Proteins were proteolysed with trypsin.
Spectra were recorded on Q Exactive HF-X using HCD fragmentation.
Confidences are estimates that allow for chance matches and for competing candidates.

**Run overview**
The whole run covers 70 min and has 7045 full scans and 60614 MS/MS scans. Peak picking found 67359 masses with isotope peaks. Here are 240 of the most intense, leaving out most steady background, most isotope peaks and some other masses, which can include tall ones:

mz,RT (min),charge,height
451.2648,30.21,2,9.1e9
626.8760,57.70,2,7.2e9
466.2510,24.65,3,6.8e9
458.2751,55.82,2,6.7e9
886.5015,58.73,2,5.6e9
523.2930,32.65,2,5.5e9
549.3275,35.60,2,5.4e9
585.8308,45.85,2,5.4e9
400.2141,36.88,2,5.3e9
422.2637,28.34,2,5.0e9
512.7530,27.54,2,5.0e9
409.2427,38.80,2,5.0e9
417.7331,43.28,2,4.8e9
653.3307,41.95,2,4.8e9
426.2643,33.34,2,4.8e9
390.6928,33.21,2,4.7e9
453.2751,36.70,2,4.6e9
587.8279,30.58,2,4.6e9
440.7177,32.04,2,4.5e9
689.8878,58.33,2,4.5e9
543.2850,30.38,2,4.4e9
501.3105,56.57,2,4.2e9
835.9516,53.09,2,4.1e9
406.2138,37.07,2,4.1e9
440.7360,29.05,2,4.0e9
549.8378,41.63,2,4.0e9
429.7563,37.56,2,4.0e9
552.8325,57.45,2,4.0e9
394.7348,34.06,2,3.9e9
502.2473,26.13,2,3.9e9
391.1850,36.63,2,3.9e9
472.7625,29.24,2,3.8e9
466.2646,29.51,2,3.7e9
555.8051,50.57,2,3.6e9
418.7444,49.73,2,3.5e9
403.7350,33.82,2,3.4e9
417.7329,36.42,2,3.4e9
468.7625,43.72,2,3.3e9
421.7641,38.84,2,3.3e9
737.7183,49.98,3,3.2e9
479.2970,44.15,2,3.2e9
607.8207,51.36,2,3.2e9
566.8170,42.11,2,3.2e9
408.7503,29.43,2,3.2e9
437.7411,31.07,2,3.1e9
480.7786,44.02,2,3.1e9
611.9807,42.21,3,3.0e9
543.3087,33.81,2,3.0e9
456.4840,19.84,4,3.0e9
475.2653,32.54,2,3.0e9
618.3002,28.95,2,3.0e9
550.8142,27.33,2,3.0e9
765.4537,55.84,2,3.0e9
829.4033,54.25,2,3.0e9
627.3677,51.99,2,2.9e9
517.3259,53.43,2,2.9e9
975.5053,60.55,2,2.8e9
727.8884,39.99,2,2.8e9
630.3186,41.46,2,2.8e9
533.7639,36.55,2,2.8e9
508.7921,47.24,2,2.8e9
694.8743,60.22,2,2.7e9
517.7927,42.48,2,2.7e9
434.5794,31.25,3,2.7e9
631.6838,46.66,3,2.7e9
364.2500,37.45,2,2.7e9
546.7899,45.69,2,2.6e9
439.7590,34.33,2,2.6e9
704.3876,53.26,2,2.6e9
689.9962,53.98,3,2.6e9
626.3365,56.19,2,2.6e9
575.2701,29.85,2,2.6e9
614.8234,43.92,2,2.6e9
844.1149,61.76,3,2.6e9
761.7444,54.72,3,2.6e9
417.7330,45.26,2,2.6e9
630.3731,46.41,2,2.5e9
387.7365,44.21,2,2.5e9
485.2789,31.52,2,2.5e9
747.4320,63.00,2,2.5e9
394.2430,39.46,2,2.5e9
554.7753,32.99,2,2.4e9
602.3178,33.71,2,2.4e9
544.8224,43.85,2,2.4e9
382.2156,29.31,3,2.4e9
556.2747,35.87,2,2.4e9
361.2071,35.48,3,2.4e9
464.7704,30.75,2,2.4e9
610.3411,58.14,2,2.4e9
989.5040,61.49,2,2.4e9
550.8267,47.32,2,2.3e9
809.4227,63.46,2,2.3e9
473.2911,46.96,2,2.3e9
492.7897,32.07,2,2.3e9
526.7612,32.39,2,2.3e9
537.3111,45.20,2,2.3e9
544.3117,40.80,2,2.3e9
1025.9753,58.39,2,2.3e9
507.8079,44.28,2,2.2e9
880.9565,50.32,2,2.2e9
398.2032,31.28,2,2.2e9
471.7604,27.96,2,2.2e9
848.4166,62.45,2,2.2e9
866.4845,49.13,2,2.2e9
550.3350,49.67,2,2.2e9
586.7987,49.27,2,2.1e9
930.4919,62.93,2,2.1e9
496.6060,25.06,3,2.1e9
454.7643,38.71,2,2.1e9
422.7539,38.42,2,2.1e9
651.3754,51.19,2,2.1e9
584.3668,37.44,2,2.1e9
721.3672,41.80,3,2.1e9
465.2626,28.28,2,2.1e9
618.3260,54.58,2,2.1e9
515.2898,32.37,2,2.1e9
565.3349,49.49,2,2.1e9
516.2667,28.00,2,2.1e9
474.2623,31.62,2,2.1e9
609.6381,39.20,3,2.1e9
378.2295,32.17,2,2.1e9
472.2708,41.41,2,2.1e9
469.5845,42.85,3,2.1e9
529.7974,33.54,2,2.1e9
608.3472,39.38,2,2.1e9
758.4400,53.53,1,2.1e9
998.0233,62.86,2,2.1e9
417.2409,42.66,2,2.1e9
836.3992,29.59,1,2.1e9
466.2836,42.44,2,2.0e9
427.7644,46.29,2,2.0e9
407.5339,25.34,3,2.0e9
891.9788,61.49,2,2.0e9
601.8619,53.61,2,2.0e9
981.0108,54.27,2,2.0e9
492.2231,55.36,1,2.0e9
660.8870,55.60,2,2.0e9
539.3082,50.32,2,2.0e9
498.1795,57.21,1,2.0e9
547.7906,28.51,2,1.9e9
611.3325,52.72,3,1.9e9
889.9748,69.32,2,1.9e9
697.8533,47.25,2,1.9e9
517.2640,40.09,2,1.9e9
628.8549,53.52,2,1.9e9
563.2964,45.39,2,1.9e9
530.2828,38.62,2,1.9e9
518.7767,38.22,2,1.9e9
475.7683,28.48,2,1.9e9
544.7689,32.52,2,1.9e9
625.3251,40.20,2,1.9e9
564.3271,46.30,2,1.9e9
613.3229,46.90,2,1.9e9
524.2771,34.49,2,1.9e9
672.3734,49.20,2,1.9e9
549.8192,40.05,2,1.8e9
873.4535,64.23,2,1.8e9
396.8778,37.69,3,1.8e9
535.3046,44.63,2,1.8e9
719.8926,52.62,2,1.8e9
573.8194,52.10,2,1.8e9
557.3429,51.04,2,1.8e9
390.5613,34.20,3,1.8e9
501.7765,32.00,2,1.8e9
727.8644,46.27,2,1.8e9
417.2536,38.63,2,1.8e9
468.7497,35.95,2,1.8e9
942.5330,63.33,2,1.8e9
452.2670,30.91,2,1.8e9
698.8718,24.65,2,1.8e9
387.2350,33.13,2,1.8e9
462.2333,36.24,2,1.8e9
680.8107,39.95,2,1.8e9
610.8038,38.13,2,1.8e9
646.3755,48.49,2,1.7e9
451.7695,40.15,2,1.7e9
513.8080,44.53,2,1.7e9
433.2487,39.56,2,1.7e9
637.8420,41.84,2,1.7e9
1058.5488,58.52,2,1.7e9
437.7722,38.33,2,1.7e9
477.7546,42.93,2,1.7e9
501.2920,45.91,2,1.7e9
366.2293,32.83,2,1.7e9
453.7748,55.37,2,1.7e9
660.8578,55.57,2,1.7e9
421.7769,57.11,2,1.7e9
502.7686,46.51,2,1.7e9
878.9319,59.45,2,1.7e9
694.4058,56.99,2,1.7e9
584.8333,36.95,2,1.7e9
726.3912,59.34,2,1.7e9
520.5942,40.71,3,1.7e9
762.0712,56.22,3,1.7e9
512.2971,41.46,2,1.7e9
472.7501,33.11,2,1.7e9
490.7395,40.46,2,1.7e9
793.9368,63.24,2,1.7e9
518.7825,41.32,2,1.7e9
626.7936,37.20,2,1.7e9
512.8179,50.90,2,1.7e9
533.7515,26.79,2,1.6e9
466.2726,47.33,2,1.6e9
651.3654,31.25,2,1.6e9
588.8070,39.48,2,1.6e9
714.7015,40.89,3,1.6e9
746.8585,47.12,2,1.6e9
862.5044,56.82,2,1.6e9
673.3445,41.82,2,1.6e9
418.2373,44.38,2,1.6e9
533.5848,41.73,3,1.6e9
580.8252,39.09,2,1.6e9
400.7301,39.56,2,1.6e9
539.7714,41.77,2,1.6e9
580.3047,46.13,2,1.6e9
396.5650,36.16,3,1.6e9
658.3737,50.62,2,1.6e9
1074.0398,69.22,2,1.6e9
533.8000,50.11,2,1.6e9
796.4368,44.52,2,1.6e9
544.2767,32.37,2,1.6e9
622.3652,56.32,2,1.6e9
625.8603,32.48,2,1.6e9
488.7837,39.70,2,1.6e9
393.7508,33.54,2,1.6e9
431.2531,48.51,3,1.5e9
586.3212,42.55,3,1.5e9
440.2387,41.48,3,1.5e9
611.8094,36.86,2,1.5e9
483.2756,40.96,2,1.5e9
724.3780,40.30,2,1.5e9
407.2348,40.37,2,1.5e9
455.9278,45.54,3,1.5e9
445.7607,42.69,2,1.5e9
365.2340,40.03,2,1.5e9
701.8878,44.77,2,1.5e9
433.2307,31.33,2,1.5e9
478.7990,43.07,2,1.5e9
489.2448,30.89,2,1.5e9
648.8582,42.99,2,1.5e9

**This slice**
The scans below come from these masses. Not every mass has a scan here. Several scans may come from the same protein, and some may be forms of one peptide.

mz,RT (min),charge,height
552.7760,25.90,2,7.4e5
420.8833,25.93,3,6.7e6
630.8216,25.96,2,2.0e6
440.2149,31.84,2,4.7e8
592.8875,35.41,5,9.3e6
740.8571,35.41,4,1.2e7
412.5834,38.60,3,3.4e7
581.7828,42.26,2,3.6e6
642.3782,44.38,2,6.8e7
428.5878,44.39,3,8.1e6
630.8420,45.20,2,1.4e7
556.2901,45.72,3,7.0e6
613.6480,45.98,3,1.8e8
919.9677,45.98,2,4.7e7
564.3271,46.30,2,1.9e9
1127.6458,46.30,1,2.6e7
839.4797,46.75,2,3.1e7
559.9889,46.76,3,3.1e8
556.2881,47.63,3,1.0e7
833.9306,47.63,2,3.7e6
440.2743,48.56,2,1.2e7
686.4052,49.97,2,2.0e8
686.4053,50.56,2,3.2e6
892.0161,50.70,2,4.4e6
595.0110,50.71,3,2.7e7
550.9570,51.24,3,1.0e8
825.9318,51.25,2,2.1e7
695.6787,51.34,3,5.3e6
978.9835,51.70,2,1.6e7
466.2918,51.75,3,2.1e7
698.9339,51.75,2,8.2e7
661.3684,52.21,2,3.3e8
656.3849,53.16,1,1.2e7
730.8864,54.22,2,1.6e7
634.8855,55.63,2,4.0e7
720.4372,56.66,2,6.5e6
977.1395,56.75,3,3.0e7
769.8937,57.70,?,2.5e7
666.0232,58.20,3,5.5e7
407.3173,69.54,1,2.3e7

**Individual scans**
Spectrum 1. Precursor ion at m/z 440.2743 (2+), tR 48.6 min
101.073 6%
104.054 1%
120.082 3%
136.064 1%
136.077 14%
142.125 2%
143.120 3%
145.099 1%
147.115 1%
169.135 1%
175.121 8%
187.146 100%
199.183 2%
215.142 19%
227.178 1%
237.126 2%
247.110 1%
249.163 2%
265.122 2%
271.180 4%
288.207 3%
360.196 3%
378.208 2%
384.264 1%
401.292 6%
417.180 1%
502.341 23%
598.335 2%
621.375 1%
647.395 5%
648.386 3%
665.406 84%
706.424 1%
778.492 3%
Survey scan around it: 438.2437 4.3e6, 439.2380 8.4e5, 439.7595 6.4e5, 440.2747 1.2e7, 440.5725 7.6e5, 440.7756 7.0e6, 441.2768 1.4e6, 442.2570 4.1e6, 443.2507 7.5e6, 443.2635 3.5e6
Sequence: TLYTILR (very high)
Fragment assignments: Y immonium at 136.08, y(1) at 175.12, a(2) at 187.15, int(IL-CO) at 199.18, b(2) at 215.14, int(IL) at 227.18, int(YT-CO) at 237.13, int(YT-H2O) at 247.11, int(YT) at 265.12, y(2)-NH3 at 271.18, y(2) at 288.21, b(3)-H2O at 360.20, b(3) at 378.21, y(3)-NH3 at 384.26, y(3) at 401.29, y(4) at 502.34, y(5)-H2O at 647.40, y(5)-NH3 at 648.39, y(5) at 665.41, y(6) at 778.49

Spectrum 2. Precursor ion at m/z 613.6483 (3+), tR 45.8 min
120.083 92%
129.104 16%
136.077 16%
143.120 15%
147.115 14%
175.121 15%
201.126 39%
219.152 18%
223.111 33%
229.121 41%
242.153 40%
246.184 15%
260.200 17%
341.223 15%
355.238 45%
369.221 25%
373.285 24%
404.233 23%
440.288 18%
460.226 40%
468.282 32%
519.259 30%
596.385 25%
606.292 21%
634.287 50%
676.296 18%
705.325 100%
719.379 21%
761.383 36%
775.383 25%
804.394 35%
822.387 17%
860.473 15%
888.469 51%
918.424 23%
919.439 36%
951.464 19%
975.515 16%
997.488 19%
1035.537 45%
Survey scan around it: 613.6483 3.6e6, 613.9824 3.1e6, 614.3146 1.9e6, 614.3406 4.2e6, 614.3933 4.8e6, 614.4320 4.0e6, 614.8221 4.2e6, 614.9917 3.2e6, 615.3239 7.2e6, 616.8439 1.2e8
Sequence: GDSYRPVIFVADDTQR (very high)
Fragment assignments: F immonium at 120.08, Y immonium at 136.08, y(1) at 175.12, y(3) at 404.23, y(4) at 519.26, y(5) at 634.29, y(6) at 705.33, b(7) at 775.38, y(7) at 804.39, a(8) at 860.47, b(8) at 888.47, y(8) at 951.46, b(9) at 1035.54

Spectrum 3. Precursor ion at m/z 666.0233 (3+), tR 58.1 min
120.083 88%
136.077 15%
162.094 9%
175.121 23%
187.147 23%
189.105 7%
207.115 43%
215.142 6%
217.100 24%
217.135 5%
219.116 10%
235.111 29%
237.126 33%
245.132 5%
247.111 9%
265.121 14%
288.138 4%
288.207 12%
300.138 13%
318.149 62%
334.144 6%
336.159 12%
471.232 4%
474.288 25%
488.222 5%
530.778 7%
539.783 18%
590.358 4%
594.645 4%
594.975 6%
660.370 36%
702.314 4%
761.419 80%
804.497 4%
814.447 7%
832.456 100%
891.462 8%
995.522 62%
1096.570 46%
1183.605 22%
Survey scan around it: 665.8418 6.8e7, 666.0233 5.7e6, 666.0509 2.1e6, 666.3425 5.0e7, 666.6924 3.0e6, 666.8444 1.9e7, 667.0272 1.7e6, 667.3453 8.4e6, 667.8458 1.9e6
Sequence: TLPFDQVDFETLSDKLK (very low)
Fragment assignments: F immonium at 120.08, a(2) at 187.15, b(2) at 215.14, y(5) at 590.36, y(7) at 804.50, y(15)²⁺ at 891.46

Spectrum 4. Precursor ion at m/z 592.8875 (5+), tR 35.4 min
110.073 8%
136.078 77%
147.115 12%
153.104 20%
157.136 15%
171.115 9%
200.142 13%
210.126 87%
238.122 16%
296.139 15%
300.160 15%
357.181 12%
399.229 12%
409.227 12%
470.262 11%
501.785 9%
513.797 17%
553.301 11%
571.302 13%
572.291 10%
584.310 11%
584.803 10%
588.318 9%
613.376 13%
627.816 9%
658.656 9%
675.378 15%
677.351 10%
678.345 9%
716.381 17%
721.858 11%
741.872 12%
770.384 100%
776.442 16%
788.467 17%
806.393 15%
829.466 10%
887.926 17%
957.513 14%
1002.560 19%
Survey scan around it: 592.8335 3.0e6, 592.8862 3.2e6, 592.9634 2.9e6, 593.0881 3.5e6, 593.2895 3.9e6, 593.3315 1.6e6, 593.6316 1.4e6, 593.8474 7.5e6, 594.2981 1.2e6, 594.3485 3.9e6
Sequence: SGYTGGHTINPTYEEVSSHTTGHTEAVK (low)
Fragment assignments: H immonium at 110.07, Y immonium at 136.08, y(1) at 147.12, int(GHT) at 296.14, int(EAV) at 300.16, int(GHTI) at 409.23, y(12)²⁺ at 627.82, y(13)²⁺ at 677.35, y(14)²⁺ at 741.87, y(15)²⁺ at 806.39, y(16)²⁺ at 887.93
Probable second peptide in the scan: IDQLQNEVAR (2+), giving b(3) at 357.18, y(5) at 588.32, y(6) at 716.38, y(7) at 829.47

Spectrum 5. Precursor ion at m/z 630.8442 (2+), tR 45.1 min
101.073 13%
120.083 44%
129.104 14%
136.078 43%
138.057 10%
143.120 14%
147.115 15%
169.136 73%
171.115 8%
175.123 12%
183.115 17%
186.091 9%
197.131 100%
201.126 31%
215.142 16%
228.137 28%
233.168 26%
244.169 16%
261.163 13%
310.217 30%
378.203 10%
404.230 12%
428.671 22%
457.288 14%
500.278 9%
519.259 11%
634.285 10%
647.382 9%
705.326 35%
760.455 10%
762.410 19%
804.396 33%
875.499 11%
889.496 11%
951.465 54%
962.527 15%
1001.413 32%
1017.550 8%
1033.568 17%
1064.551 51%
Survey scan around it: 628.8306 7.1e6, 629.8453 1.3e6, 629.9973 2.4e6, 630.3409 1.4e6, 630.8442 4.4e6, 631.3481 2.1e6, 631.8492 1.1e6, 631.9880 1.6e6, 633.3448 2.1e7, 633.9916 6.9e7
Relative to scan 2, this peptide measures about 578.25 Da lighter. The peaks in common include scan 2's y(1), y(3), y(4), y(5), y(6), y(7) and y(8). Shifted by that mass: scan 2's b(7) to 197.13 (b(2) here), b(8) to 310.22 (b(3) here), b(9) to 457.29 (b(4) here).
Sequence: PVIFVADDTQR (very high)
Fragment assignments: Q immonium at 101.07, F immonium at 120.08, int(VA-CO) at 143.12, a(2) at 169.14, int(VA) at 171.12, y(1) at 175.12, b(2) at 197.13, int(IF-CO) at 233.17, int(IF) at 261.16, b(3) at 310.22, y(3) at 404.23, b(4) at 457.29, y(4) at 519.26, y(5) at 634.29, y(6) at 705.33, y(7) at 804.40, y(8) at 951.47, y(9) at 1064.55

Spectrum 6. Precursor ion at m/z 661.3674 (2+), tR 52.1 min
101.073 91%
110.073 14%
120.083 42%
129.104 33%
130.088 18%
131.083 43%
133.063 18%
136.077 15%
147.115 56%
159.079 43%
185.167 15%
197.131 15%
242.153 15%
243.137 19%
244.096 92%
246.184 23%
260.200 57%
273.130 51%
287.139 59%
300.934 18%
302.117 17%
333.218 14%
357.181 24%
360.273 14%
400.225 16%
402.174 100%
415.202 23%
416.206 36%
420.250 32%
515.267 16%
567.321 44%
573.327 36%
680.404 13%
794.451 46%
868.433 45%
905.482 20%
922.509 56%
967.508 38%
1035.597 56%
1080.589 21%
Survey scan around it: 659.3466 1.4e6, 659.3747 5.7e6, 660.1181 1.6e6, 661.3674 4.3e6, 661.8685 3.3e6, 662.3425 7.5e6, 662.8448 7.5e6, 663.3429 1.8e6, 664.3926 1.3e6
Sequence: SAQLQNIFSSVK (very high)
Fragment assignments: Q immonium at 101.07, F immonium at 120.08, y(1)-H2O at 129.10, y(1)-NH3 at 130.09, a(2) at 131.08, y(1) at 147.12, b(2) at 159.08, int(QL) at 242.15, y(2) at 246.18, b(3) at 287.14, y(3) at 333.22, b(4) at 400.23, y(4) at 420.25, y(5) at 567.32, y(10)-H2O²⁺ at 573.33, y(6) at 680.40, y(7) at 794.45, y(8)-NH3 at 905.48, y(8) at 922.51, y(9) at 1035.60

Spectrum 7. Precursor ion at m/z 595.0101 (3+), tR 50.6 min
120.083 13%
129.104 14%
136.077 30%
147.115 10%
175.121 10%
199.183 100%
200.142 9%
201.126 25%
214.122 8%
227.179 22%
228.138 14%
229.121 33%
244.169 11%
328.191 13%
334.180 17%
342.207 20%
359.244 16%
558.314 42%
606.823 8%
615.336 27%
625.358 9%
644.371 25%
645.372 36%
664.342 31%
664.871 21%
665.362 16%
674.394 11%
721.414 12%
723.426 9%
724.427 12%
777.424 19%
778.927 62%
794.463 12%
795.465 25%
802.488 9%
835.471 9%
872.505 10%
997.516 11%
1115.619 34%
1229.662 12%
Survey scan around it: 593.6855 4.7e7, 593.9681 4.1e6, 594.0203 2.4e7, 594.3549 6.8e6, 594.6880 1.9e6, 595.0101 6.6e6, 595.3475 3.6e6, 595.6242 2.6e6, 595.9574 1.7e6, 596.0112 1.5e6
Sequence: LIDIVNPTDKTVDALR (very high)
Fragment assignments: y(1) at 175.12, a(2) at 199.18, int(TV) at 201.13, int(VN) at 214.12, b(2) at 227.18, int(ID) at 229.12, int(DIV) at 328.19, b(3) at 342.21, y(3) at 359.24, y(10)²⁺ at 558.31, y(11)-NH3²⁺ at 606.82, y(11)²⁺ at 615.34, y(12)²⁺ at 664.87, y(6) at 674.39, y(13)²⁺ at 721.41, y(14)²⁺ at 778.93, y(7) at 802.49, y(15)²⁺ at 835.47, y(10) at 1115.62, y(11) at 1229.66

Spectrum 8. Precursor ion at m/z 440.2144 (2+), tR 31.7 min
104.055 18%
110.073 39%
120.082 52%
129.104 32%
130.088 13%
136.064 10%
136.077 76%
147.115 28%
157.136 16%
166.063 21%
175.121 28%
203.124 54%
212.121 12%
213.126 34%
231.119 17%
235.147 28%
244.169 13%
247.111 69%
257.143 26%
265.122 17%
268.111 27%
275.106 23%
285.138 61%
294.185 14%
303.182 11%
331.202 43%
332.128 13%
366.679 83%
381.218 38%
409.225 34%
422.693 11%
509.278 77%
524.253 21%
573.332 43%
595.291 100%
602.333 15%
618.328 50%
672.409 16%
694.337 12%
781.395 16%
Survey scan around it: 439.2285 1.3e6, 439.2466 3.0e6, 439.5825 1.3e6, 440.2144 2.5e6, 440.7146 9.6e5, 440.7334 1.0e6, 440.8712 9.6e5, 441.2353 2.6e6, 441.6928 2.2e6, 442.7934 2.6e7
Sequence: FHADFSR (very high)
Fragment assignments: H immonium at 110.07, F immonium at 120.08, y(1) at 175.12, a(2) at 257.14, b(2) at 285.14, y(6)²⁺ at 366.68, y(3) at 409.23, y(4) at 524.25, y(5) at 595.29

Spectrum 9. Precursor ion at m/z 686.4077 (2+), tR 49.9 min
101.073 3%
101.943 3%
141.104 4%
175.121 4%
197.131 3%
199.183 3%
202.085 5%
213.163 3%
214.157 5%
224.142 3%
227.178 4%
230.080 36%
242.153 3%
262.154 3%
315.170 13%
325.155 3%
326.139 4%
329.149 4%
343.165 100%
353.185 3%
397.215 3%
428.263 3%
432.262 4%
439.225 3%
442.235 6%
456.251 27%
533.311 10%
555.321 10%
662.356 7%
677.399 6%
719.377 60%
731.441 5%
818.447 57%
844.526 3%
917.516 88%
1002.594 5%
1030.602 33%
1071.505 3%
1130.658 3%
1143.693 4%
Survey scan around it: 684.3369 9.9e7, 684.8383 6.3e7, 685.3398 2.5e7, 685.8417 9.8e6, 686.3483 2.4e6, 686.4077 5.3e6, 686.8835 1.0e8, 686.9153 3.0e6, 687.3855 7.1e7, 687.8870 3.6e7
Sequence: QLQGTITAGELLK (high)
Fragment assignments: a(1) at 101.07, a(2) at 214.16, b(2)-H2O at 224.14, b(2) at 242.15, b(3)-NH3 at 353.19, p-H2O²⁺ at 677.40, y(7) at 731.44, y(8) at 844.53, y(10) at 1002.59, y(11) at 1130.66
Probable second peptide in the scan: NDLIVVGETGLSR (2+), giving y(1) at 175.12, b(2) at 230.08, y(2) at 262.15, b(3) at 343.17, y(4) at 432.26, b(4) at 456.25, y(5) at 533.31, b(5) at 555.32, y(6) at 662.36, y(7) at 719.38, y(8) at 818.45, y(9) at 917.52, y(10) at 1030.60, y(11) at 1143.69

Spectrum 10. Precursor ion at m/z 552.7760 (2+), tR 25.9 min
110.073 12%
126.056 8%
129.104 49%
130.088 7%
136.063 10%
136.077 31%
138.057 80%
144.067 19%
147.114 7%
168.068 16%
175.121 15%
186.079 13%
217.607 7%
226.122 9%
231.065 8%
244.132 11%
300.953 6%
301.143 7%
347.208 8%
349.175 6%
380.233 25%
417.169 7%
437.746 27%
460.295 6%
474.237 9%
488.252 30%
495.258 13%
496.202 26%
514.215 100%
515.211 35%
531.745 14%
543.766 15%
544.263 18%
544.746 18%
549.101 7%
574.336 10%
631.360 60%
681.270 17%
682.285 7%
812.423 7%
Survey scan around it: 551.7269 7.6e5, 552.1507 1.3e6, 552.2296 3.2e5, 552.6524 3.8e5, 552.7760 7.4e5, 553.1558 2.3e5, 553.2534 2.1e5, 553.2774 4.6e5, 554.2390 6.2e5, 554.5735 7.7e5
Sequence: DDDKGNLTAR (very high)
Fragment assignments: y(1) at 175.12, b(2) at 231.07, y(3) at 347.21, y(7)²⁺ at 380.23, y(8)²⁺ at 437.75, y(4) at 460.30, y(9)²⁺ at 495.26, p-H2O²⁺ at 543.77, p-NH3²⁺ at 544.26, y(5) at 574.34, y(6) at 631.36

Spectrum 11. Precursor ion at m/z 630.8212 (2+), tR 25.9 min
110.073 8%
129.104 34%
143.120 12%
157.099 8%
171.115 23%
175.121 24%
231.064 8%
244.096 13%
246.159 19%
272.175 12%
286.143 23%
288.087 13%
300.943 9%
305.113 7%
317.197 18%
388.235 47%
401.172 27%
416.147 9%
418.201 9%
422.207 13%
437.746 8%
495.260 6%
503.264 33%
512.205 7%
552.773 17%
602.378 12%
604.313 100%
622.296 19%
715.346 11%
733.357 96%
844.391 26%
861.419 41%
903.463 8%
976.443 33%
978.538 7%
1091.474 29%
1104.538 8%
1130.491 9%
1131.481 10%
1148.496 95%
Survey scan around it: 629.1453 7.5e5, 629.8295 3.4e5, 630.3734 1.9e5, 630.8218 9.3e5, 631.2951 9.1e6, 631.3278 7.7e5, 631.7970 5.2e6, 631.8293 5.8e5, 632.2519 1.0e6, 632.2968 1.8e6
Relative to scan 10, the neutral mass is about 156.09 Da heavier. Shared peaks include that scan's y(1), y(8)²⁺ and y(9)²⁺.
Sequence: GVDDDKGNLTAR (very high)
Fragment assignments: a(2) at 129.10, b(2) at 157.10, y(1) at 175.12, y(2) at 246.16, b(8)²⁺ at 401.17, y(8)²⁺ at 437.75, y(9)²⁺ at 495.26, y(10)²⁺ at 552.77, y(10) at 1104.54
Probable second peptide in the scan: IGDDQETDAAAR (2+), giving b(2) at 171.12, b(3) at 286.14, y(3) at 317.20, y(4) at 388.24, y(5) at 503.26, y(6) at 604.31, y(7) at 733.36, y(8) at 861.42, y(9) at 976.44, y(10) at 1091.47, y(11) at 1148.50

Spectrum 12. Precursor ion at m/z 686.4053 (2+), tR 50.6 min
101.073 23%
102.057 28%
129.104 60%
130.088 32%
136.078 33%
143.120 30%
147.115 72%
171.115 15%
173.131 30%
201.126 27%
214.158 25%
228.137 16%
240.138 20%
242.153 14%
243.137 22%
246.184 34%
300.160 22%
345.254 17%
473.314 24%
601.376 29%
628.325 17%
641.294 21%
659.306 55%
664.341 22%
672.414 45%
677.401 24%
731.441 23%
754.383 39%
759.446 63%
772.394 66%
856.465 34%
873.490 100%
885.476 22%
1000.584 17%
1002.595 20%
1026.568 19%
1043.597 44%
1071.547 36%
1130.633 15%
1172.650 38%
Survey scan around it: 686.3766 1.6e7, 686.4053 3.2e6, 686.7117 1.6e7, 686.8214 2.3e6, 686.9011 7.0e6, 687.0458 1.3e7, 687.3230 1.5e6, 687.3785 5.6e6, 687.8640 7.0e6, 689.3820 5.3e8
The same precursor as scan 9. Shared peaks include scan 9's b(2), y(7) and y(10).
Sequence: QLQGTITAGELLK (high)
Fragment assignments: a(1) at 101.07, E immonium at 102.06, y(1)-H2O at 129.10, y(1)-NH3 at 130.09, y(1) at 147.12, a(2) at 214.16, b(2) at 242.15, p-H2O²⁺ at 677.40, y(7) at 731.44, y(10) at 1002.60

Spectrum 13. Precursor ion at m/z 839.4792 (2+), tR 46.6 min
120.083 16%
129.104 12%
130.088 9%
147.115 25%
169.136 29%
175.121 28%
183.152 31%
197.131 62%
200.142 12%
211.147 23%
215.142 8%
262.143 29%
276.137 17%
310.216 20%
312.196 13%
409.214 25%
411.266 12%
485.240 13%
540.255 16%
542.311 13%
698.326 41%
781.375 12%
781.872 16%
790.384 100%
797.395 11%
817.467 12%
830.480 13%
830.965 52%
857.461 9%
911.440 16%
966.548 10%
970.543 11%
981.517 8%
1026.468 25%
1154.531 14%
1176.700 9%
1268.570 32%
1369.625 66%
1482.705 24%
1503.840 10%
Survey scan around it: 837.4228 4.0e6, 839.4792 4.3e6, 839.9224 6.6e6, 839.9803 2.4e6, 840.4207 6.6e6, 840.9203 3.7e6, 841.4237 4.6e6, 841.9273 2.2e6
Sequence: RTGAEIAGPIPLPTER (low)
Fragment assignments: y(1) at 175.12, y(4)-NH3 at 485.24, p-NH3²⁺ at 830.97, b(10) at 966.55, b(15) at 1503.84

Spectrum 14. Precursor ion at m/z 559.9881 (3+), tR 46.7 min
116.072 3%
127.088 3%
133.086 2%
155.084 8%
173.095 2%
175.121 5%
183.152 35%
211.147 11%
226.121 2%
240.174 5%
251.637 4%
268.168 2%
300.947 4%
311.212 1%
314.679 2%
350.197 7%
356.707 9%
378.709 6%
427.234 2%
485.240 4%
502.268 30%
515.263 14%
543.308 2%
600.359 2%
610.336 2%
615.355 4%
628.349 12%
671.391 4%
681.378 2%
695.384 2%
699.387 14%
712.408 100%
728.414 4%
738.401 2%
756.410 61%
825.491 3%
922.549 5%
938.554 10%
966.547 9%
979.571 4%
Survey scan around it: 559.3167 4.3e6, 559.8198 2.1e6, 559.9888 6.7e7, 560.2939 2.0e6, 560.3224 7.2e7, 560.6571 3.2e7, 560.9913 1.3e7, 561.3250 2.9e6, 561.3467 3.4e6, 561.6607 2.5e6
Sequence: RTGAEIAGPIPLPTER (very high)
Fragment assignments: int(GP-CO) at 127.09, int(GP) at 155.08, y(1) at 175.12, int(PI-CO) at 183.15, int(PI) at 211.15, int(AGP) at 226.12, y(4)²⁺ at 251.64, int(GPI) at 268.17, b(6)²⁺ at 314.68, b(7)²⁺ at 350.20, y(6)²⁺ at 356.71, b(8)²⁺ at 378.71, b(9)²⁺ at 427.23, y(4)-NH3 at 485.24, y(4) at 502.27, b(5) at 515.26, a(6) at 600.36, b(6)-H2O at 610.34, y(5) at 615.36, b(6) at 628.35, a(7) at 671.39, b(7)-H2O at 681.38, y(6)-NH3 at 695.38, b(7) at 699.39, y(6) at 712.41, a(8) at 728.41, b(8)-H2O at 738.40, b(8) at 756.41, y(7) at 825.49, y(8) at 922.55, a(10) at 938.55, b(10) at 966.55, y(9) at 979.57

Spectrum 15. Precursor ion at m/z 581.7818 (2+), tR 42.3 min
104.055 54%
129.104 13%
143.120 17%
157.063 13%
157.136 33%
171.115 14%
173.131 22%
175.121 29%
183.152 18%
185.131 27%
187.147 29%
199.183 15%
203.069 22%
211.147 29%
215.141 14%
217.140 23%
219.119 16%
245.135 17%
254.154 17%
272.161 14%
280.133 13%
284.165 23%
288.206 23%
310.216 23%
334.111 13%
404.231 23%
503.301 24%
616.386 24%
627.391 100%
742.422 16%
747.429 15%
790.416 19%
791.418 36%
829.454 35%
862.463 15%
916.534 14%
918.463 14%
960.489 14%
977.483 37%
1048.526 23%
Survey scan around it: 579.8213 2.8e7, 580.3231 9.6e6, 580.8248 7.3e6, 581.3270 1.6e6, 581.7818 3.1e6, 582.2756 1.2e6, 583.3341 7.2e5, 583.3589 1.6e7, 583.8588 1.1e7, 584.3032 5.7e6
Sequence: SDMSDPEILR (very high)
Fragment assignments: M immonium at 104.06, y(1) at 175.12, b(2) at 203.07, y(2) at 288.21, b(3) at 334.11, y(5) at 627.39, y(6) at 742.42, y(7) at 829.45, y(8) at 960.49

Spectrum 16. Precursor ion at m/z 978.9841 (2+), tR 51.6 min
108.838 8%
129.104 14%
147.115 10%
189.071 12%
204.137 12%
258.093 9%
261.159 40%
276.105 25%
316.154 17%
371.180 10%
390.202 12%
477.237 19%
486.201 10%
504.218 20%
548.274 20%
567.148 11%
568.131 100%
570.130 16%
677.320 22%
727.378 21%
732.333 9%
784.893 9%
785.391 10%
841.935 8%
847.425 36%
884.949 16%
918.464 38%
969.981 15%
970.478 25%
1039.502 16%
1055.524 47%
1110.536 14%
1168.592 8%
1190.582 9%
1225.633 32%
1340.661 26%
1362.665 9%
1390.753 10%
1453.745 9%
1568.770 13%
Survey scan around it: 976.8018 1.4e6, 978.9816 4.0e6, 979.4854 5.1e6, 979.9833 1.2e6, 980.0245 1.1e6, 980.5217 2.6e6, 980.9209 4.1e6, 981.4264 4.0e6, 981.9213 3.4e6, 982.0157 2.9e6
Sequence: GMSLDIDGLHAGIEASEGGK (moderate); alternatively GMSLDLDGLHAGIEASEGGK (very low)
These differ only by I and L, which have the same mass.
Fragment assignments (best match): y(1)-H2O at 129.10, y(1) at 147.12, b(2) at 189.07, y(2) at 204.14, b(3)-H2O at 258.09, y(3) at 261.16, b(3) at 276.11, int(SLD) at 316.15, b(4)-H2O at 371.18, y(4) at 390.20, y(5) at 477.24, b(5) at 504.22, y(6) at 548.27, y(7) at 677.32, y(15)²⁺ at 727.38, b(7) at 732.33, y(16)²⁺ at 784.89, y(16)²⁺ M+1 at 785.39, y(9) at 847.43, y(18)²⁺ at 884.95, y(10) at 918.46, p-H2O²⁺ at 969.98, p-NH3²⁺ at 970.48, b(10) at 1039.50, y(11) at 1055.52, b(11) at 1110.54, y(13) at 1225.63, y(14) at 1340.66, y(15) at 1453.75, y(16) at 1568.77

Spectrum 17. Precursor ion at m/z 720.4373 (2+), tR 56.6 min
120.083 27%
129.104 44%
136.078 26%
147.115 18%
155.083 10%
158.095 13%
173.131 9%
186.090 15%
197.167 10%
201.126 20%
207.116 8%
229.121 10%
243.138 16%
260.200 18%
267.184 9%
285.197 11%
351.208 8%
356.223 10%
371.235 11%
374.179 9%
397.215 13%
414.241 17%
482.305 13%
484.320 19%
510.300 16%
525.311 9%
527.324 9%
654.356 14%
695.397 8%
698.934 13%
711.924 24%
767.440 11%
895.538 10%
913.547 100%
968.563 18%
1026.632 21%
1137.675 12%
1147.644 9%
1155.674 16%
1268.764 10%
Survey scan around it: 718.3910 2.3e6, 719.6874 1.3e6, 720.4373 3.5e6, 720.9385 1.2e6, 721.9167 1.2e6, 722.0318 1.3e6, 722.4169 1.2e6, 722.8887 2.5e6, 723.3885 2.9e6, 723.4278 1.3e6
Sequence: [Carbamyl]-KLELPSGVAIEIK (high)
Fragment assignments: y(1)-H2O at 129.10, y(1) at 147.12, int(LE) at 243.14, y(2) at 260.20, b(2)-H2O at 267.18, b(2) at 285.20, int(LEL) at 356.22, y(3)-H2O at 371.24, b(3)-NH3 at 397.22, b(3) at 414.24, y(4)-H2O at 484.32, b(4)-NH3 at 510.30, int(PSGVAI) at 525.31, b(4) at 527.32, p-NH3²⁺ at 711.92, y(9)-H2O at 895.54, y(9) at 913.55, y(10) at 1026.63, y(11)-H2O at 1137.68, y(11) at 1155.67, y(12) at 1268.76

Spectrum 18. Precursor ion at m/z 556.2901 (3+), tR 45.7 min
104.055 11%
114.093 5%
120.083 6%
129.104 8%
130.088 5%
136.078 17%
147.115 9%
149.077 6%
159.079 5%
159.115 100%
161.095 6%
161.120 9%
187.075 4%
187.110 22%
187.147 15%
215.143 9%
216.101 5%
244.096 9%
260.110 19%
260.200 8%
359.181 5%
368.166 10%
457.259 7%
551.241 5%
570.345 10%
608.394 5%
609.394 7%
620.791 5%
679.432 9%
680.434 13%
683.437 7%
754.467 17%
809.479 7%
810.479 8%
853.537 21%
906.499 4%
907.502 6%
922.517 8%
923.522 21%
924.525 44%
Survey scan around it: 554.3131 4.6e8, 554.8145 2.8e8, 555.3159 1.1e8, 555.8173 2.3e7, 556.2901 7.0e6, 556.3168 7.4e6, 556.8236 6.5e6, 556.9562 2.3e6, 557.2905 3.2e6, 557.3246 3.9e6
Sequence: TSLYQHGTLAM[Oxidation]LMGK (very low); alternatively TSLYQHGTLAMLM[Oxidation]GK (very low)
The doubt is over which residue is modified.
Fragment assignments (best match): M immonium at 104.06, y(1)-NH3 at 130.09, Y immonium at 136.08, y(1) at 147.12, a(2) at 161.10, y(2)-NH3 at 187.11

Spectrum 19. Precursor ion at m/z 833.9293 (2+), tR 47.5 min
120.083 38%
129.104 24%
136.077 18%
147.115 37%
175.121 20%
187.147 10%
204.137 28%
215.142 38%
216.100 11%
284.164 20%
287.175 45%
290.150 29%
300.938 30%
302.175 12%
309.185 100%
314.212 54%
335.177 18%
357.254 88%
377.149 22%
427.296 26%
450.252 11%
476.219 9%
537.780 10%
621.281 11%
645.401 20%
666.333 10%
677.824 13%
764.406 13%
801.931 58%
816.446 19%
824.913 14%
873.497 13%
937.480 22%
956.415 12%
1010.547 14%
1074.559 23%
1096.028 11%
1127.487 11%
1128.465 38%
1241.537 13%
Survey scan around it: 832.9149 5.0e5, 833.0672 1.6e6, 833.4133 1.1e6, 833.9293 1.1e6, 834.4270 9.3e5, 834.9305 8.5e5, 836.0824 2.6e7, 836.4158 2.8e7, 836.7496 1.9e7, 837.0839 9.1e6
Sequence: TSLYQHGTLAM[Oxidation]LMGK (high)
Fragment assignments: y(1)-H2O at 129.10, Y immonium at 136.08, y(1) at 147.12, y(2) at 204.14, b(3)-H2O at 284.16, b(3) at 302.18, y(3) at 335.18, y(10)²⁺ at 537.78, y(6) at 666.33, p-CH4SO²⁺ at 801.93, p-H2O²⁺ at 824.91, y(9)-CH4SO at 873.50, y(9) at 937.48, y(10) at 1074.56

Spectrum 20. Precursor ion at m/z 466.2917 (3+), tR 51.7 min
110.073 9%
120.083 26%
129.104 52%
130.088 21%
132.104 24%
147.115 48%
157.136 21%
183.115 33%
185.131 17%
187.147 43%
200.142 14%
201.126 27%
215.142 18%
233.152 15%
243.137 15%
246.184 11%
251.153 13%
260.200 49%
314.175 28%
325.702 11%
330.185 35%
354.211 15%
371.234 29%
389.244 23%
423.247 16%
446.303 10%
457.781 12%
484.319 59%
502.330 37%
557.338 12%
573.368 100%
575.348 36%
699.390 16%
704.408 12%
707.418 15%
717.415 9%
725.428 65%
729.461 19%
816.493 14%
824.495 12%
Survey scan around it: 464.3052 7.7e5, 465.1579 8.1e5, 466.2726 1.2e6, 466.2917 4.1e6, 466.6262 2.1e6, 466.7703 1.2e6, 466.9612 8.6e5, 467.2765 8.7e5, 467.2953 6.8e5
Against scan 17, the neutral mass is about 43.01 Da lighter. Shared peaks include scan 17's y(1) and y(2). Moved by the same mass: scan 17's b(3) to 371.23, b(4) to 484.32.
Sequence: KLELPSGVAIEIK (very high)
Fragment assignments: y(1)-H2O at 129.10, y(1)-NH3 at 130.09, y(1) at 147.12, int(AI-CO) at 157.14, int(AI) at 185.13, int(LE-CO) at 215.14, int(LE) at 243.14, y(2) at 260.20, int(AIE) at 314.18, b(6)-H2O²⁺ at 325.70, b(7)-H2O²⁺ at 354.21, b(3) at 371.23, y(3) at 389.24, b(4) at 484.32, y(4) at 502.33, y(5) at 573.37, b(7)-H2O at 707.42, b(7) at 725.43, y(7) at 729.46, y(8) at 816.49, b(8) at 824.50

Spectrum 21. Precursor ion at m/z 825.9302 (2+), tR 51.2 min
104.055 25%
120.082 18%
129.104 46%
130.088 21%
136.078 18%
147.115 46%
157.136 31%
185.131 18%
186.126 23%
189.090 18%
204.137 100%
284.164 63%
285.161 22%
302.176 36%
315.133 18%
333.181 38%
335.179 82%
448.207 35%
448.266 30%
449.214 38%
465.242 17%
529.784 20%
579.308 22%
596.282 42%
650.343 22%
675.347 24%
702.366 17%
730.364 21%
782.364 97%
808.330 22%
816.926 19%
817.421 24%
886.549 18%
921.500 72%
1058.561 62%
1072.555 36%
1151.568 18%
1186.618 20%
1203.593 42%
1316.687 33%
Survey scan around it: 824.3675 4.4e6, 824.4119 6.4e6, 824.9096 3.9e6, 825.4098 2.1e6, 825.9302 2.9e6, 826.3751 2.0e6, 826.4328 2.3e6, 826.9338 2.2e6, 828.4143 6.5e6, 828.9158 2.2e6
Against scan 19, the neutral mass is about 16.00 Da lighter. Recurring here: scan 19's b(3), y(1), y(2) and y(3). Moved by the same mass, divided by the ion's charge: scan 19's y(6) to 650.34, y(9) to 921.50, y(10) to 1058.56, y(10)²⁺ to 529.78.
Sequence: TSLYQHGTLAMLMGK (very high)
Fragment assignments: M immonium at 104.06, y(1)-H2O at 129.10, y(1)-NH3 at 130.09, Y immonium at 136.08, y(1) at 147.12, int(LA-CO) at 157.14, int(LA) at 185.13, y(2)-H2O at 186.13, b(2) at 189.09, y(2) at 204.14, b(3)-H2O at 284.16, b(3) at 302.18, y(3) at 335.18, y(4) at 448.27, b(4) at 465.24, y(10)²⁺ at 529.78, y(5) at 579.31, y(6) at 650.34, y(12)²⁺ at 675.35, a(6) at 702.37, b(6) at 730.36, p-H2O²⁺ at 816.93, p-NH3²⁺ at 817.42, y(9) at 921.50, y(10) at 1058.56, b(10) at 1072.56, y(11) at 1186.62, b(11) at 1203.59, b(12) at 1316.69

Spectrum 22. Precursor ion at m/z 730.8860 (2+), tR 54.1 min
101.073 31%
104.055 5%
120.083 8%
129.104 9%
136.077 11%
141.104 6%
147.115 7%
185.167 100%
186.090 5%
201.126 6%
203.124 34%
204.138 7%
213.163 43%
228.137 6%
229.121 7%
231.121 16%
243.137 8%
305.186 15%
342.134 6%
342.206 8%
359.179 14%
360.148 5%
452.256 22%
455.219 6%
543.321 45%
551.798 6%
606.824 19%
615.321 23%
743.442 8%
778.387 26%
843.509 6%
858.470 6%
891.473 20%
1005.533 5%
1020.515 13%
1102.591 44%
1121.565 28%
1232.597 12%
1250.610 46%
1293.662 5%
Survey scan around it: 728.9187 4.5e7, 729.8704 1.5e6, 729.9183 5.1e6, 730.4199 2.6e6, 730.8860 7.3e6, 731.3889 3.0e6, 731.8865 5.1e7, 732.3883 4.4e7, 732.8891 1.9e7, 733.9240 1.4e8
Sequence: MVQPFDSLPGIEK (very high)
Fragment assignments: Q immonium at 101.07, M immonium at 104.06, F immonium at 120.08, y(1)-H2O at 129.10, y(1) at 147.12, a(2) at 203.12, b(2) at 231.12, b(3) at 359.18, y(5) at 543.32, y(10)²⁺ at 551.80, y(11)-H2O²⁺ at 606.82, y(7) at 743.44, y(8) at 858.47, y(9) at 1005.53, y(10) at 1102.59

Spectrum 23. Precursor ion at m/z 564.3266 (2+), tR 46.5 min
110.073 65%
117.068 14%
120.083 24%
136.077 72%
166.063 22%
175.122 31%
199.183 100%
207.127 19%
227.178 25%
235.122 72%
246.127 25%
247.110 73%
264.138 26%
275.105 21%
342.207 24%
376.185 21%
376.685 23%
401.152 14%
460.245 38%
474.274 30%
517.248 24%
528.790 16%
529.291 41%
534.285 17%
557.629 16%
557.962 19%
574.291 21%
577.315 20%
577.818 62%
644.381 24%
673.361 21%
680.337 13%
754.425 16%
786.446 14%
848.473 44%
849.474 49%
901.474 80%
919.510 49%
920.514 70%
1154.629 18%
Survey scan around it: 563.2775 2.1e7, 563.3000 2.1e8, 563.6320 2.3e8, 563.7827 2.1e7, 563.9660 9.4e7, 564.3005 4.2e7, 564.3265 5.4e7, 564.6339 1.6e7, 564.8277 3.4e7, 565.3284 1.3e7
Relative to scan 7, this peptide measures about 655.37 Da lighter. Shared peaks include that scan's b(2) and b(3). Shifted by that mass: scan 7's y(10) to 460.25 (y(4) here), y(11) to 574.29 (y(5) here).
Sequence: LIDIVNPTDK (very high)
Fragment assignments: a(2) at 199.18, b(2) at 227.18, b(3) at 342.21, y(4) at 460.25, y(5) at 574.29, y(6) at 673.36, y(7) at 786.45, b(8)-NH3 at 849.47, y(8) at 901.47
Probable second peptide in the scan: QYGSVPHAGFGLGLER (3+), giving y(1) at 175.12, y(4) at 474.27, y(6) at 644.38, y(8) at 848.47, y(9) at 919.51

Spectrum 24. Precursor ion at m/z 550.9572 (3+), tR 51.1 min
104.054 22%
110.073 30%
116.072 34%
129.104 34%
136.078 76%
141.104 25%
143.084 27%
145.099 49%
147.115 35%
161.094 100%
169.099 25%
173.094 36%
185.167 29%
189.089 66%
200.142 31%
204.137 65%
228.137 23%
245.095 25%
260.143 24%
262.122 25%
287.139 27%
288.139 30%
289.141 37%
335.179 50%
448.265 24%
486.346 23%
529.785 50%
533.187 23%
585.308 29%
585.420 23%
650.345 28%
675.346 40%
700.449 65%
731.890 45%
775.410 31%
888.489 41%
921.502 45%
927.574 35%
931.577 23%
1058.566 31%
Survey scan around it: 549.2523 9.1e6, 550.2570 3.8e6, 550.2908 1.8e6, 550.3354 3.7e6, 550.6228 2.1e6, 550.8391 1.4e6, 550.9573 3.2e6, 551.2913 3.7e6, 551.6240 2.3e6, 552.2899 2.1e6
The same neutral mass as scan 21, at another charge and at about the same time. The peaks in common include that scan's y(2), y(3), y(4), y(6), y(9), y(10), y(10)²⁺ and y(12)²⁺.
Sequence: TSLYQHGTLAMLMGK (very high)
Fragment assignments: M immonium at 104.05, H immonium at 110.07, y(1)-H2O at 129.10, Y immonium at 136.08, y(1) at 147.12, a(2) at 161.09, b(2) at 189.09, y(2) at 204.14, y(3) at 335.18, y(4) at 448.27, y(10)²⁺ at 529.79, y(11)-NH3²⁺ at 585.31, y(6) at 650.35, y(12)²⁺ at 675.35, y(13)²⁺ at 731.89, y(14)²⁺ at 775.41, y(9) at 921.50, y(10) at 1058.57

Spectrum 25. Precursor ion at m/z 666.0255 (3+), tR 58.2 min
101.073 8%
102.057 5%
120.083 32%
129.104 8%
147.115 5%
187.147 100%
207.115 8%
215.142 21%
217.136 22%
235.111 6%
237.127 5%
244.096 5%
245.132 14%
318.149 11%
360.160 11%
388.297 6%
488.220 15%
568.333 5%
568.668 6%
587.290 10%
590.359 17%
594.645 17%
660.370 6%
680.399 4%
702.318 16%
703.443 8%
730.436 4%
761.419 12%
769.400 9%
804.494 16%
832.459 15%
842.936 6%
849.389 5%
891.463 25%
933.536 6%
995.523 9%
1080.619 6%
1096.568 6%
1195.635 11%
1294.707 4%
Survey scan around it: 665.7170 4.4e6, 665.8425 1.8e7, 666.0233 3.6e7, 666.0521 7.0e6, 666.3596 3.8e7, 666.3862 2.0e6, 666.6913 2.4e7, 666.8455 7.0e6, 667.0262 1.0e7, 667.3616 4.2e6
Sequence: TLPFDQVDFETLSDKLK (very high)
Fragment assignments: Q immonium at 101.07, E immonium at 102.06, F immonium at 120.08, y(1)-H2O at 129.10, y(1) at 147.12, a(2) at 187.15, b(2) at 215.14, int(PF-CO) at 217.14, int(DQ) at 244.10, int(PF) at 245.13, int(PFD) at 360.16, y(3) at 388.30, int(PFDQ) at 488.22, int(PFDQV) at 587.29, y(5) at 590.36, y(15)³⁺ at 594.65, int(PFDQVD) at 702.32, y(6) at 703.44, y(13)²⁺ at 769.40, y(7) at 804.49, y(14)²⁺ at 842.94, y(15)²⁺ at 891.46, y(8) at 933.54, y(10) at 1195.64, y(11) at 1294.71

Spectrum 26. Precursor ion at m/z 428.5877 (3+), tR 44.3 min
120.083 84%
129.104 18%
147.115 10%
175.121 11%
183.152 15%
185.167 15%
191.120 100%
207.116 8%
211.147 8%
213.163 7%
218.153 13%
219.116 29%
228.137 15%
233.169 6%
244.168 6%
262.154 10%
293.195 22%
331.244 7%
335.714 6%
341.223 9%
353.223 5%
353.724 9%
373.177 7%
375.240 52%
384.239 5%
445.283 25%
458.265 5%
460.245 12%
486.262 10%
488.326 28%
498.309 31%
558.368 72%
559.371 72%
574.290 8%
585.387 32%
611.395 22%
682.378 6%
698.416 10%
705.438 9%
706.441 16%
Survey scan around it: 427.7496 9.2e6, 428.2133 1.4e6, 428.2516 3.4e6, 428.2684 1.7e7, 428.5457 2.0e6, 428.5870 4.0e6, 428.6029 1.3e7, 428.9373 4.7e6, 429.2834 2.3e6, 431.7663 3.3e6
Against scan 23, the neutral mass is about 156.10 Da heavier. Shared peaks include that scan's y(4) and y(5). Shifted by that mass: scan 23's b(3) to 498.31 (b(4) here).
Sequence: RLIDIVNPTDK (high)
Fragment assignments: y(1)-H2O at 129.10, y(1) at 147.12, y(4) at 460.25, b(4) at 498.31, y(5) at 574.29, b(5) at 611.40

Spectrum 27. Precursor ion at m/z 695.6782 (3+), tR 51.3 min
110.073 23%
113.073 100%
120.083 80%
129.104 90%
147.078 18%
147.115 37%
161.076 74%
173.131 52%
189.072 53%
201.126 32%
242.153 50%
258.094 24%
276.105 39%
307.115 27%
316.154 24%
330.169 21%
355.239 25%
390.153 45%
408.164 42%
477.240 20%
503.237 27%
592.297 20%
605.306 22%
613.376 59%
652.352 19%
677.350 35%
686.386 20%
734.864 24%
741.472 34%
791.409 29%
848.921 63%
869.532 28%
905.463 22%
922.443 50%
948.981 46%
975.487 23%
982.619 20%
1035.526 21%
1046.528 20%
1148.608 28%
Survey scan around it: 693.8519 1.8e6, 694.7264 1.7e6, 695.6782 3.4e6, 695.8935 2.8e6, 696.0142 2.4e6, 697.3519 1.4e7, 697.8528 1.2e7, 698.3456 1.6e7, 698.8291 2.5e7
Sequence: GMSLDIDGLHAGIEASEGGKQ (very high)
Fragment assignments: H immonium at 110.07, y(1) at 147.08, a(2) at 161.08, b(2) at 189.07, b(3)-H2O at 258.09, b(3) at 276.11, int(SLD) at 316.15, y(12)²⁺ at 592.30, y(14)²⁺ at 677.35, y(15)²⁺ at 734.86, y(16)²⁺ at 791.41, y(17)²⁺ at 848.92, y(18)²⁺ at 905.46, y(19)²⁺ at 948.98, y(10) at 975.49, y(11) at 1046.53
Probable second peptide in the scan: IQLISTEGEFPR (2+), giving b(2) at 242.15, b(3) at 355.24, y(8) at 922.44, y(9) at 1035.53, y(10) at 1148.61

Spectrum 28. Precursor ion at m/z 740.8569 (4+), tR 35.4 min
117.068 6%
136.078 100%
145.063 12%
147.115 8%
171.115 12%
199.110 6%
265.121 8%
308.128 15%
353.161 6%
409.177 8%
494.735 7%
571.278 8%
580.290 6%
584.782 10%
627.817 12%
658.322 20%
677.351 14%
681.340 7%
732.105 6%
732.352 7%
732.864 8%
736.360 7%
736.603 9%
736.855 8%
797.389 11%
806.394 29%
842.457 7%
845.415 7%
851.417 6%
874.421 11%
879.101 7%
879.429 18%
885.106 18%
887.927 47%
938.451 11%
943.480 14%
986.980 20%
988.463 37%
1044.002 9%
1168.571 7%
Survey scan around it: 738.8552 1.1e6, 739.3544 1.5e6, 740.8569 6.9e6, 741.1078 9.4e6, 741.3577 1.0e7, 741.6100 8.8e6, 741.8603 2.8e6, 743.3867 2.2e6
Sequence: SGYTGGHTINPTYEEVSSHTTGHTEAVK (high)
Fragment assignments: a(2) at 117.07, Y immonium at 136.08, b(2) at 145.06, y(1) at 147.12, int(AV) at 171.12, int(PT) at 199.11, int(YT) at 265.12, b(3) at 308.13, int(TGGH) at 353.16, b(4) at 409.18, b(10)²⁺ at 494.74, b(12)-H2O²⁺ at 584.78, y(12)²⁺ at 627.82, y(18)³⁺ at 658.32, y(13)²⁺ at 677.35, y(14)-H2O²⁺ at 732.86, p-H2O⁴⁺ at 736.36, p-NH3⁴⁺ at 736.60, p-NH3⁴⁺ M+1 at 736.86, y(15)-H2O²⁺ at 797.39, y(15)²⁺ at 806.39, y(24)³⁺ at 851.42, b(9) at 874.42, y(25)³⁺ at 885.11, y(16)²⁺ at 887.93, y(17)²⁺ at 938.45, y(18)²⁺ at 986.98, b(10) at 988.46, y(19)²⁺ at 1044.00

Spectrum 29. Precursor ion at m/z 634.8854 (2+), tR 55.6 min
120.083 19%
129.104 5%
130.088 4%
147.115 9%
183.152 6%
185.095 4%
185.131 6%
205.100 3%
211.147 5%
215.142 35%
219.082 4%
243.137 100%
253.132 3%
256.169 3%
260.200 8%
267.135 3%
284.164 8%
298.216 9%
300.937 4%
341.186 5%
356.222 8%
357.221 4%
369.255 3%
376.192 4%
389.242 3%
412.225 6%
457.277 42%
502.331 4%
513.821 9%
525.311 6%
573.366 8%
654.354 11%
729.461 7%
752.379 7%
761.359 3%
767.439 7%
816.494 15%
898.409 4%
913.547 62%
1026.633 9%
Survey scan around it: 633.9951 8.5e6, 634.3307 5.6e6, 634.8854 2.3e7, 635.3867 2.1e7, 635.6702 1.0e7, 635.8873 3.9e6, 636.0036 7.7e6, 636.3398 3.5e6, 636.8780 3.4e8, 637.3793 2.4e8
Relative to scan 20, this peptide measures about 128.10 Da lighter. Recurring here: scan 20's y(1), y(2), y(3), y(4), y(5), y(7) and y(8). Moved by the same mass: scan 20's b(3) to 243.14 (b(2) here), b(4) to 356.22 (b(3) here).
Sequence: LELPSGVAIEIK (very high)
Fragment assignments: y(1)-H2O at 129.10, y(1)-NH3 at 130.09, y(1) at 147.12, int(LP-CO) at 183.15, int(PS) at 185.10, int(AI) at 185.13, int(LP) at 211.15, a(2) at 215.14, b(2) at 243.14, y(2) at 260.20, int(PSGV) at 341.19, b(3) at 356.22, y(3) at 389.24, int(PSGVA) at 412.23, y(9)²⁺ at 457.28, y(4) at 502.33, y(10)²⁺ at 513.82, int(PSGVAI) at 525.31, y(5) at 573.37, y(7) at 729.46, b(8) at 767.44, y(8) at 816.49, y(9) at 913.55, y(10) at 1026.63

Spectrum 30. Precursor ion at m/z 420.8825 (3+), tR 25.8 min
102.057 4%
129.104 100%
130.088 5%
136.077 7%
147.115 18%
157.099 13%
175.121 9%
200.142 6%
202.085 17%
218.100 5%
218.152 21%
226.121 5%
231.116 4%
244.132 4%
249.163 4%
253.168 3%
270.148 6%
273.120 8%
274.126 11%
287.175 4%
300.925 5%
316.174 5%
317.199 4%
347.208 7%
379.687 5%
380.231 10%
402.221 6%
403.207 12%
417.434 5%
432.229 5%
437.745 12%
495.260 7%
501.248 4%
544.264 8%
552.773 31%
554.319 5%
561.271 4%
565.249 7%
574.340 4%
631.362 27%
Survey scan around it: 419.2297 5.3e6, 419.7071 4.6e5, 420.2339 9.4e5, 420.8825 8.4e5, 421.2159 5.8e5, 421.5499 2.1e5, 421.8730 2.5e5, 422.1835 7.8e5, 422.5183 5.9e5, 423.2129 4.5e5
The same neutral mass as scan 11, in a different charge state and at about the same time. Recurring here: that scan's b(2), y(1), y(8)²⁺, y(9)²⁺ and y(10)²⁺.
Sequence: GVDDDKGNLTAR (very high)
Fragment assignments: a(2) at 129.10, b(2) at 157.10, y(1) at 175.12, a(3) at 244.13, y(3) at 347.21, y(7)²⁺ at 380.23, y(8)²⁺ at 437.75, y(9)²⁺ at 495.26, y(10)-NH3²⁺ at 544.26, y(10)²⁺ at 552.77, y(5) at 574.34, y(6) at 631.36

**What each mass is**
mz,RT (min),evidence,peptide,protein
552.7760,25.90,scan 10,DDDKGNLTAR,Acetylornithine deacetylase/Succinyl-diaminopimelate desuccinylase and related deacylases (A0A9Q3SX20)
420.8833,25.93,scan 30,GVDDDKGNLTAR,Acetylornithine deacetylase/Succinyl-diaminopimelate desuccinylase and related deacylases (A0A9Q3SX20)
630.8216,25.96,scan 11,GVDDDKGNLTAR,Acetylornithine deacetylase/Succinyl-diaminopimelate desuccinylase and related deacylases (A0A9Q3SX20)
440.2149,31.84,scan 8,FHADFSR,budA
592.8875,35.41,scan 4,SGYTGGHTINPTYEEVSSHTTGHTEAVK (uncertain),"msrA, if the peptide is right"
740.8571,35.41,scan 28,SGYTGGHTINPTYEEVSSHTTGHTEAVK,msrA
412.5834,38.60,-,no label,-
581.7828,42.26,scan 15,SDMSDPEILR,Acetylornithine deacetylase/Succinyl-diaminopimelate desuccinylase and related deacylases (A0A9Q3SX20)
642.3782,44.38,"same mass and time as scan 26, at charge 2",RLIDIVNPTDK,rpsJ
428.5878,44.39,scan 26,RLIDIVNPTDK,rpsJ
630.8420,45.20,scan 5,PVIFVADDTQR,msrA
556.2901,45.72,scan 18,TSLYQHGTLAM[Oxidation]LMGK (only a guess),"budA, if the peptide is right"
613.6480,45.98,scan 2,GDSYRPVIFVADDTQR,msrA
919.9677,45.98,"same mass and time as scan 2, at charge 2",GDSYRPVIFVADDTQR,msrA
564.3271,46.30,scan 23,LIDIVNPTDK,rpsJ
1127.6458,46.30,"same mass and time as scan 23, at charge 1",LIDIVNPTDK,rpsJ
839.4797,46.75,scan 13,RTGAEIAGPIPLPTER (uncertain),"rpsJ, if the peptide is right"
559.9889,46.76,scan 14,RTGAEIAGPIPLPTER,rpsJ
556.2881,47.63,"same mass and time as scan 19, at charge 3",TSLYQHGTLAM[Oxidation]LMGK,budA
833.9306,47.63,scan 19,TSLYQHGTLAM[Oxidation]LMGK,budA
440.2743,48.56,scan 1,TLYTILR,rpsJ
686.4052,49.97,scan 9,QLQGTITAGELLK,budA
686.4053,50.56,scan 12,QLQGTITAGELLK,budA
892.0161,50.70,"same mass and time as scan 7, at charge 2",LIDIVNPTDKTVDALR,rpsJ
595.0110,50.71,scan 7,LIDIVNPTDKTVDALR,rpsJ
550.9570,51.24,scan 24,TSLYQHGTLAMLMGK,budA
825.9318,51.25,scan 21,TSLYQHGTLAMLMGK,budA
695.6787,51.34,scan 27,GMSLDIDGLHAGIEASEGGKQ,budA
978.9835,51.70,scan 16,GMSLDIDGLHAGIEASEGGK (I or L uncertain),budA
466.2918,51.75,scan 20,KLELPSGVAIEIK,rpsJ
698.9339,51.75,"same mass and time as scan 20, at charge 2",KLELPSGVAIEIK,rpsJ
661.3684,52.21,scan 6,SAQLQNIFSSVK,budA
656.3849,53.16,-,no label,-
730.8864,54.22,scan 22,MVQPFDSLPGIEK,msrA
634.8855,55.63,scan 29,LELPSGVAIEIK,rpsJ
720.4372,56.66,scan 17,[Carbamyl]-KLELPSGVAIEIK,rpsJ
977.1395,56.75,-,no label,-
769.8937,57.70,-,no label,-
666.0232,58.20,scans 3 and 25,TLPFDQVDFETLSDKLK,budA
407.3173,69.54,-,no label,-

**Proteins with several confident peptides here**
- Scans 1, 7, 14, 17, 20, 23, 26 and 29: 7 peptides of Small ribosomal subunit protein uS10 (rpsJ, A0A9Q3SUQ7). These scans cover residues 31-53 and 72-101 of its 102 residues. Scan 13 may belong here too.
- Scans 2, 5, 22 and 28: 4 peptides of Peptide methionine sulfoxide reductase MsrA (msrA, A0ABP2B4Z8). These scans cover residues 18-30, 33-60 and 94-109 of its 175 residues. Scan 4 may belong here too.
- Scans 6, 8, 9, 12, 16, 19, 21, 24, 25 and 27: 7 peptides of Alpha-acetolactate decarboxylase (budA, A0A9Q3SXX3). These scans cover residues 2-29, 84-119 and 217-237 of its 237 residues. Scans 3 and 18 may belong here too.
- Scans 10, 11, 15 and 30: 3 peptides of Acetylornithine deacetylase/Succinyl-diaminopimelate desuccinylase and related deacylases (C122C_1403, A0A9Q3SX20). These scans cover residues 105-116 and 358-367 of its 443 residues.